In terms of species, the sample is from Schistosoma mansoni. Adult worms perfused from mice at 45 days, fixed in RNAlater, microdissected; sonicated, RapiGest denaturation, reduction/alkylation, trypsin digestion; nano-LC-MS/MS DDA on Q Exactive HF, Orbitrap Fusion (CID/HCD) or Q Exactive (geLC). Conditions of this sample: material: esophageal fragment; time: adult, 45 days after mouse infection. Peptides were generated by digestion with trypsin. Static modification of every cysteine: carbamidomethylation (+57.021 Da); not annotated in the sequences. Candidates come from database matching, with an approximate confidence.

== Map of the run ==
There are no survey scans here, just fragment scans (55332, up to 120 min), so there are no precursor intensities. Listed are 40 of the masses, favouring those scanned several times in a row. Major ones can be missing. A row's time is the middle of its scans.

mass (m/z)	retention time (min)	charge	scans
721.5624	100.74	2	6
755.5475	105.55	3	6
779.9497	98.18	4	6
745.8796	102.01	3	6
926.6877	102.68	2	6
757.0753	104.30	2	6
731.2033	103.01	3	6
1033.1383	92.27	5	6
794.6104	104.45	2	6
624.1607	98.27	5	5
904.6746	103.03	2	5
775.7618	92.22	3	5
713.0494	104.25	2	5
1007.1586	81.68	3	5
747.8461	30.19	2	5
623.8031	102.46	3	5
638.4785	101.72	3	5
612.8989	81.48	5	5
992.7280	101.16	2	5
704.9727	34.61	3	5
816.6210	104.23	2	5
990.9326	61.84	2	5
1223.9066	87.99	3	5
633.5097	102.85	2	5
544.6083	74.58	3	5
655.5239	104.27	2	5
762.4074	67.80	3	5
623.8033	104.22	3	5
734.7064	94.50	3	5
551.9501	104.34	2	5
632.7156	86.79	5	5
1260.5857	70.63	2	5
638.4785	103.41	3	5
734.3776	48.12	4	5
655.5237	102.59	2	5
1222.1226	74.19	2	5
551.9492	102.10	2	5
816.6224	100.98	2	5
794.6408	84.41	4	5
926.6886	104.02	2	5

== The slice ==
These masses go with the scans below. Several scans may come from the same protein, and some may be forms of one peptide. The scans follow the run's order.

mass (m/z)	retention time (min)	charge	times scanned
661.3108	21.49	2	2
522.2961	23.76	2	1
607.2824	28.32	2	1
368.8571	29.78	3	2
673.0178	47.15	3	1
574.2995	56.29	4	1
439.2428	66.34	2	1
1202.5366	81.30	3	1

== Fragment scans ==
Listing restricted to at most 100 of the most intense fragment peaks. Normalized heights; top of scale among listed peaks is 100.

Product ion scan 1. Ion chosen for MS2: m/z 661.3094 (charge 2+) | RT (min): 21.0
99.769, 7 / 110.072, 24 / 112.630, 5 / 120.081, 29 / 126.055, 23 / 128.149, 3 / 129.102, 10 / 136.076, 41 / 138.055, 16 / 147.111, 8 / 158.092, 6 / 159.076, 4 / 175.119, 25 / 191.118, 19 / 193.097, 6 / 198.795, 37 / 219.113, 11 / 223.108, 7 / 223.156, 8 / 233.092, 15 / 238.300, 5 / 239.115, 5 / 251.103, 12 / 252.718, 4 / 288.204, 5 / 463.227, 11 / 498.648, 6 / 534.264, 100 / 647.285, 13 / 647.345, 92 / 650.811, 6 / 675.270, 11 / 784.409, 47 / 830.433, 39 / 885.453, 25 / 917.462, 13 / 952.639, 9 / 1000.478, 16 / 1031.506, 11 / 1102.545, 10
Peptide matches:
#1 YSADTHIANSSR (prob. 0.99)
Labelled peaks: {"y5": 534.264, "y6": 647.345, "y7": 784.409, "imm Y": 136.076, "y8": 885.453, "y1": 175.119, "imm H": 110.072, "y9": 1000.478, "b2-H2O": 233.092, "b2": 251.103, "y4": 463.227, "b6": 675.270, "a2": 223.108, "y1-NH3": 158.092, "TH internal": 239.115, "SA internal": 159.076}

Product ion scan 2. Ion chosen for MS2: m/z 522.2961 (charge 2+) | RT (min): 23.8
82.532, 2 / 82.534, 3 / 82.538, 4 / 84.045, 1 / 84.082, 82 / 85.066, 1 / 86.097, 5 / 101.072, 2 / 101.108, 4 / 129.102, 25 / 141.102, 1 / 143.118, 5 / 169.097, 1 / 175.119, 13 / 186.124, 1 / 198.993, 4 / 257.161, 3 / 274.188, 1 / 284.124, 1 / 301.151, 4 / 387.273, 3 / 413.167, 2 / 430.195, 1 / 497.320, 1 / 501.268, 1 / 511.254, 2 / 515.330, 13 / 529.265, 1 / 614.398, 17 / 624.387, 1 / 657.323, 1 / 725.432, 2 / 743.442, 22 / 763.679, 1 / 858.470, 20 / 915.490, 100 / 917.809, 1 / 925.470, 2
Peptide matches:
#1 KGDEVQIVR (prob. 0.99)
Labelled peaks: {"y8": 915.490, "imm K-NH3": 84.082, "y6": 743.442, "y7": 858.470, "y5": 614.398, "y1": 175.119, "y4": 515.330, "imm L/I": 86.097, "b3": 301.151, "a1": 101.108, "y3": 387.273, "y2-NH3": 257.161, "imm Q": 101.072, "y6-H2O": 725.432, "b5-H2O": 511.254, "b4-NH3": 413.167, "b2": 186.124, "a5": 501.268, "b5": 529.265, "b2-NH3": 169.097, "b3-NH3": 284.124, "b6": 657.323, "y2": 274.188, "b4": 430.195, "imm E-H2O": 84.045, "y4-H2O": 497.320}

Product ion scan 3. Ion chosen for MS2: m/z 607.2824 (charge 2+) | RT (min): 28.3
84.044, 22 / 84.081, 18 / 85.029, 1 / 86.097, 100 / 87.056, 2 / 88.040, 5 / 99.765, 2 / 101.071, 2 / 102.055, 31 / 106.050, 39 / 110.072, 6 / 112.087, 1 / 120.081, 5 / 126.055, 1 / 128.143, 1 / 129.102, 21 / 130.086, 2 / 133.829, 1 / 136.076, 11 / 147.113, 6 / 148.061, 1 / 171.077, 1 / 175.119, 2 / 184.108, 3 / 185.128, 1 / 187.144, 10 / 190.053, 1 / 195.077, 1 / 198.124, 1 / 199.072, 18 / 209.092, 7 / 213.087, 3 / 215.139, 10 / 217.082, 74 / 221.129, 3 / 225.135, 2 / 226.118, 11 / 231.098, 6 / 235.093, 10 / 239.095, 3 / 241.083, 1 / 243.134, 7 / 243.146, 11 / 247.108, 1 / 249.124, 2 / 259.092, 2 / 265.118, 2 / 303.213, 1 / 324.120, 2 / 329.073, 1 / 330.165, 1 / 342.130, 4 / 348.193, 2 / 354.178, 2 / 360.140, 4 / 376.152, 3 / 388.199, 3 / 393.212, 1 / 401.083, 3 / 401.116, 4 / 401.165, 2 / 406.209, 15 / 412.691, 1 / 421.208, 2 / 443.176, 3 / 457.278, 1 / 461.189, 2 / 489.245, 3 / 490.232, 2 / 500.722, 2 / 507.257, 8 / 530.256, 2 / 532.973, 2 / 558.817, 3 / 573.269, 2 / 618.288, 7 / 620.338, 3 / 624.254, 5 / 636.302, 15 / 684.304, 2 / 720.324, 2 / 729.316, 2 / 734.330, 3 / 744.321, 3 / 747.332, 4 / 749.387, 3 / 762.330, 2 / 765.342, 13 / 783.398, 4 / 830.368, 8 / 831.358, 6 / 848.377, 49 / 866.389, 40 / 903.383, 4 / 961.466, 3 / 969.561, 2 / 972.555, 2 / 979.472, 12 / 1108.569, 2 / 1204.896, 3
Peptide matches:
#1 NKYTEETIES (prob. 0.99)
Labelled peaks: {"imm L/I": 86.097, "y2-H2O": 217.082, "b7-H2O": 848.377, "b7": 866.389, "y1": 106.050, "imm E": 102.055, "imm E-H2O": 84.044, "imm K-NH3": 84.081, "b3": 406.209, "b5": 636.302, "b6": 765.342, "b8": 979.472, "b2": 243.146, "imm Y": 136.076, "b2-NH3": 226.118, "y2": 235.093, "TI-CO internal": 187.144, "TI internal": 215.139, "b4": 507.257, "IE internal": 243.134, "b5-H2O": 618.288, "TE internal": 231.098, "y1-H2O": 88.040, "TEE internal": 360.140, "TEE-H2O internal": 342.130, "b6-H2O": 747.332, "b8-H2O": 961.466, "b3-H2O": 388.199, "TE-H2O internal": 213.087, "b4-H2O": 489.245, "a1": 87.056, "EE internal": 259.092, "b2-H2O": 225.135, "YT internal": 265.118, "TEET internal": 461.189, "y3-H2O": 330.165, "YT-H2O internal": 247.108, "EE-H2O internal": 241.083, "KYT internal": 393.212}

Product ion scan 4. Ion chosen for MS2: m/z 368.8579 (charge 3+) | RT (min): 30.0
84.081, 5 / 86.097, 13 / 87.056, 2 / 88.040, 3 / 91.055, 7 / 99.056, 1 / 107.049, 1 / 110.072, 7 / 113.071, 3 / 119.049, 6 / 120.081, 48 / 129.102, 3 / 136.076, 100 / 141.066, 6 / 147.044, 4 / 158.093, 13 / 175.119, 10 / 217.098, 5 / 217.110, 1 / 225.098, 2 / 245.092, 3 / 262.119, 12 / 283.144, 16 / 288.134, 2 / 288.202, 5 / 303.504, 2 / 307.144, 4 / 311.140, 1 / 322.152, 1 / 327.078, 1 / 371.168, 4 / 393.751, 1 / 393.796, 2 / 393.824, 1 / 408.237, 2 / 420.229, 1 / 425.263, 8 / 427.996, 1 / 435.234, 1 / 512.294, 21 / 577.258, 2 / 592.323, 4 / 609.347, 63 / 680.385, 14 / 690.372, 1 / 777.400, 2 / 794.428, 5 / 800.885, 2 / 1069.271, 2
Peptide matches:
#1 YFNAPSHIR (prob. 0.99)
Labelled peaks: {"imm Y": 136.076, "y5": 609.347, "imm F": 120.081, "y4": 512.294, "a2": 283.144, "y6": 680.385, "y1-NH3": 158.093, "imm L/I": 86.097, "FN internal": 262.119, "y1": 175.119, "y3": 425.263, "imm H": 110.072, "y7": 794.428, "y2": 288.202, "y5-NH3": 592.323, "imm N": 87.056, "y7-NH3": 777.400, "SH internal": 225.098, "y3-NH3": 408.237, "PSHI internal": 435.234, "b2": 311.140, "PSH internal": 322.152}

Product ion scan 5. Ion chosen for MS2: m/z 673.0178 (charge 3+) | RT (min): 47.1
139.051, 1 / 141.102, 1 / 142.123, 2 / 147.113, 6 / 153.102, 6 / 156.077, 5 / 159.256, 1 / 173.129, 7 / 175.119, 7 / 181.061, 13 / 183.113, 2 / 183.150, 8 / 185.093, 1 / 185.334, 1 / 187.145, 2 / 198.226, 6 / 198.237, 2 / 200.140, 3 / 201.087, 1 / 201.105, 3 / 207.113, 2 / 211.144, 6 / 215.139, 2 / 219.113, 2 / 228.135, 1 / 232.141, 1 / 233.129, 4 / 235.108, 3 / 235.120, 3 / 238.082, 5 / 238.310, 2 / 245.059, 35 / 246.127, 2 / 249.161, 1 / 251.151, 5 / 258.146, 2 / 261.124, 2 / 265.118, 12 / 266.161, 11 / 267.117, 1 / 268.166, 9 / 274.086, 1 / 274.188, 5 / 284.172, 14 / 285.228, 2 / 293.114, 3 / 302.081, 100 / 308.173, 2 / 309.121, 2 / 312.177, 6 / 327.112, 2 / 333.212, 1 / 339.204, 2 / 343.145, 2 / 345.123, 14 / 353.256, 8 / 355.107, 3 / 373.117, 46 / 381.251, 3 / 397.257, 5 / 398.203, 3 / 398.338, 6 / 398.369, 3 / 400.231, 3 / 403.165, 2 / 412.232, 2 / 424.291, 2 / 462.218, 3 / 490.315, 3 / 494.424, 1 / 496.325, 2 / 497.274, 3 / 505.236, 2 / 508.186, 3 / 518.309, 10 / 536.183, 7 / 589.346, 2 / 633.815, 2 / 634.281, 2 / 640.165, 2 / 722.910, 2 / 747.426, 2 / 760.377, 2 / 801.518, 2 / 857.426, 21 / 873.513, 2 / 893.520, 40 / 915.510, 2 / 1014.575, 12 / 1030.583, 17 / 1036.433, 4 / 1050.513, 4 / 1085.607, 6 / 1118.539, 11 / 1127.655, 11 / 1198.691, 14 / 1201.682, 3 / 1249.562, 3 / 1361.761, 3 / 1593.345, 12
Peptide matches:
#1 M[Oxidation]N[Ammonia-loss]GAYAPIGIHPSNVVIHK (prob. 0.75)
#2 none of these (prob. 0.25)
Labelled peaks: {"b3": 302.081, "b4": 373.117, "y8": 893.520, "b2": 245.059, "y9": 1030.583, "y2": 284.172, "a4": 345.123, "b2-CH4SO": 181.061, "y2-H2O": 266.161, "PIGIH internal": 518.309, "PIG internal": 268.166, "PI-CO internal": 183.150, "b5": 536.183, "PI internal": 211.144, "y1": 147.113, "b3-CH4SO": 238.082, "IH internal": 251.151, "y3": 397.257, "AY internal": 235.108, "PIGI internal": 381.251, "HP internal": 235.120, "b4-H2O": 355.107, "a5": 508.186, "PSNVV internal": 497.274, "PSNV internal": 398.203, "GIH internal": 308.173, "APIG internal": 339.204, "AY-CO internal": 207.113, "y4": 496.325, "b4-CH4SO": 309.121, "a3": 274.086, "PS internal": 185.093}

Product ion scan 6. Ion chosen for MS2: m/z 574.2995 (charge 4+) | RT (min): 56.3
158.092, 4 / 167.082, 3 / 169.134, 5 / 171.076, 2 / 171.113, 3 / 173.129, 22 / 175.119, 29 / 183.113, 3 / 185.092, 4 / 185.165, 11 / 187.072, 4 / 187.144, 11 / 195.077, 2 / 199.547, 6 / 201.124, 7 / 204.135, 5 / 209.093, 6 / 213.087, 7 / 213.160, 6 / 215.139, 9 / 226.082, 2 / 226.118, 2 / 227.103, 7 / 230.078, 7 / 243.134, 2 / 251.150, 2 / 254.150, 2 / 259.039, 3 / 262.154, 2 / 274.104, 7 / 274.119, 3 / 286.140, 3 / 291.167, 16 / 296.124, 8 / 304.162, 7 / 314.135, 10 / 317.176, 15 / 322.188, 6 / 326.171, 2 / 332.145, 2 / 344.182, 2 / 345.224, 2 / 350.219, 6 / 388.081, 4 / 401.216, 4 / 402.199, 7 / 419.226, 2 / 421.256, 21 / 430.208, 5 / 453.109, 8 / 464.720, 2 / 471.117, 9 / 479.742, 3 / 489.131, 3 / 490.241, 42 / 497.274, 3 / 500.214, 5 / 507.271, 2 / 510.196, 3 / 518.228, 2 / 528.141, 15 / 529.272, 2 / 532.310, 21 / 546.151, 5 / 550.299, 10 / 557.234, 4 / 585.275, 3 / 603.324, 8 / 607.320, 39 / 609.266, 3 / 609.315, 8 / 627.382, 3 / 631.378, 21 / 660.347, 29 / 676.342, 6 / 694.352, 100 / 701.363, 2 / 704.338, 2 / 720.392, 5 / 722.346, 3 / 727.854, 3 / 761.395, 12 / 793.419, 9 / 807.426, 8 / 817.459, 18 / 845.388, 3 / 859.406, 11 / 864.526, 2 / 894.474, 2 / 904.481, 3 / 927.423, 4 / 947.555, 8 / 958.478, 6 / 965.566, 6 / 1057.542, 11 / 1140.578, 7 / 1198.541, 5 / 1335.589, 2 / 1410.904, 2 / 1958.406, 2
Peptide matches:
#1 VLHDAEGHVVTLETVSGEVFR (prob. 0.99)
Labelled peaks: {"y6": 694.352, "y5": 607.320, "y12-NH3²⁺": 660.347, "y1": 175.119, "VT-CO internal": 173.129, "y3": 421.256, "a2": 185.165, "b10": 1057.542, "b8": 859.406, "TL-CO internal": 187.144, "y4": 550.299, "y7": 793.419, "TL internal": 215.139, "VT internal": 201.124, "b11-H2O": 1140.578, "y5²⁺": 304.162, "SGE internal": 274.104, "b9": 958.478, "y6-H2O": 676.342, "b3": 350.219, "b2": 213.160, "y2": 322.188, "b8²⁺": 430.208, "y1-NH3": 158.092, "DA internal": 187.072, "b7": 722.346, "b9²⁺": 479.742, "VT-H2O internal": 183.113, "GEV internal": 286.140, "LH internal": 251.150, "b10²⁺": 529.272, "TLE internal": 344.182, "LE internal": 243.134, "TLE-H2O internal": 326.171, "y8": 894.474, "b7-H2O": 704.338}

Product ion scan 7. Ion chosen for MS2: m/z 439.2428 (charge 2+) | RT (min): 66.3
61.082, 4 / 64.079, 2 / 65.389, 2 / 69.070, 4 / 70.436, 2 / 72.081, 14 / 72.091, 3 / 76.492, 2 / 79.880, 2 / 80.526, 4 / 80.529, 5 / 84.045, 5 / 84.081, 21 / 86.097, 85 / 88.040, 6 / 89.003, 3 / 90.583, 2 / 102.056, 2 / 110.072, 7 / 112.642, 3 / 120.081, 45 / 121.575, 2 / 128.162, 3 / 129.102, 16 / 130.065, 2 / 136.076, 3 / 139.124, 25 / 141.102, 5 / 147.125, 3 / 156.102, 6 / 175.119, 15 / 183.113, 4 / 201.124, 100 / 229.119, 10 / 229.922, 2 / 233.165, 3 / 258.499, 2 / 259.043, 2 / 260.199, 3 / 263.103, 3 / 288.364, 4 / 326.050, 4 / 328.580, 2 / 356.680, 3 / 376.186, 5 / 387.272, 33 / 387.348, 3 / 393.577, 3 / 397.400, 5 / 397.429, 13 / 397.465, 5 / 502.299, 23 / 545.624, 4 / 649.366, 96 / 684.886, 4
Peptide matches:
#1 DIFDLVR (prob. 0.90)
Labelled peaks: {"a2": 201.124, "y5": 649.366, "imm L/I": 86.097, "imm F": 120.081, "y3": 387.272, "y4": 502.299, "y1": 175.119, "imm V": 72.081, "b2": 229.119, "a1": 88.040, "b3": 376.186, "FD internal": 263.103}

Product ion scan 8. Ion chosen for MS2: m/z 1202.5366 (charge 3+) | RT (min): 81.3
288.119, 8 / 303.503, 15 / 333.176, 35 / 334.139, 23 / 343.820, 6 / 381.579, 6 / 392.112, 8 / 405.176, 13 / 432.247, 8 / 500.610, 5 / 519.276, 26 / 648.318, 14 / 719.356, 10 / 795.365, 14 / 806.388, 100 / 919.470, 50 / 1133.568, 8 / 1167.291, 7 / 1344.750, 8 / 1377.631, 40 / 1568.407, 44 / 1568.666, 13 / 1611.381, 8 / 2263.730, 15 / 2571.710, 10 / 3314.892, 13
Peptide matches:
#1 DAFAYNLGIFNTGEDEGGEDIDEDVISAESVGEK (prob. 0.90)
Labelled peaks: {"y8": 806.388, "y9": 919.470, "y13": 1377.631, "y3": 333.176, "y5": 519.276, "b3": 334.139, "b7": 795.365, "y6": 648.318, "b4": 405.176, "y7": 719.356, "TGE internal": 288.119, "y4": 432.247, "y11": 1133.568}

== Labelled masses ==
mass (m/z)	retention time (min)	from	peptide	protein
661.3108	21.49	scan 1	YSADTHIANSSR	Putative flotillin-2 (A0A3Q0KEA0)
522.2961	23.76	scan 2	KGDEVQIVR	60S ribosomal protein L26-like protein (Q15ET4)
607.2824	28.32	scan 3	NKYTEETIES	60S ribosomal protein L26-like protein (Q15ET4)
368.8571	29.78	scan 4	YFNAPSHIR	60S ribosomal protein L26-like protein (Q15ET4)
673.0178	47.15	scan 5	M[Oxidation]N[Ammonia-loss]GAYAPIGIHPSNVVIHK (uncertain)	60S ribosomal protein L26-like protein (Q15ET4), if the peptide is right
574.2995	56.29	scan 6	VLHDAEGHVVTLETVSGEVFR	Small nuclear ribonucleoprotein Sm D3 (Q4JHT3)
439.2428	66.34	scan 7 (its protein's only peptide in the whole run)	DIFDLVR	phenylalanine--tRNA ligase (A0A3Q0KPU4) (rests on one peptide)
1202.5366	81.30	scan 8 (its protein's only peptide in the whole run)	DAFAYNLGIFNTGEDEGGEDIDEDVISAESVGEK	PRKCA-binding protein (A0A3Q0KM64) (rests on one peptide)

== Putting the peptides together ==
- Scans 2, 3 and 4: 3 peptides of 60S ribosomal protein L26-like protein (Q15ET4). These scans cover residues 18-26, 51-59 and 133-142 of its 142 residues. Scan 5 may belong here too.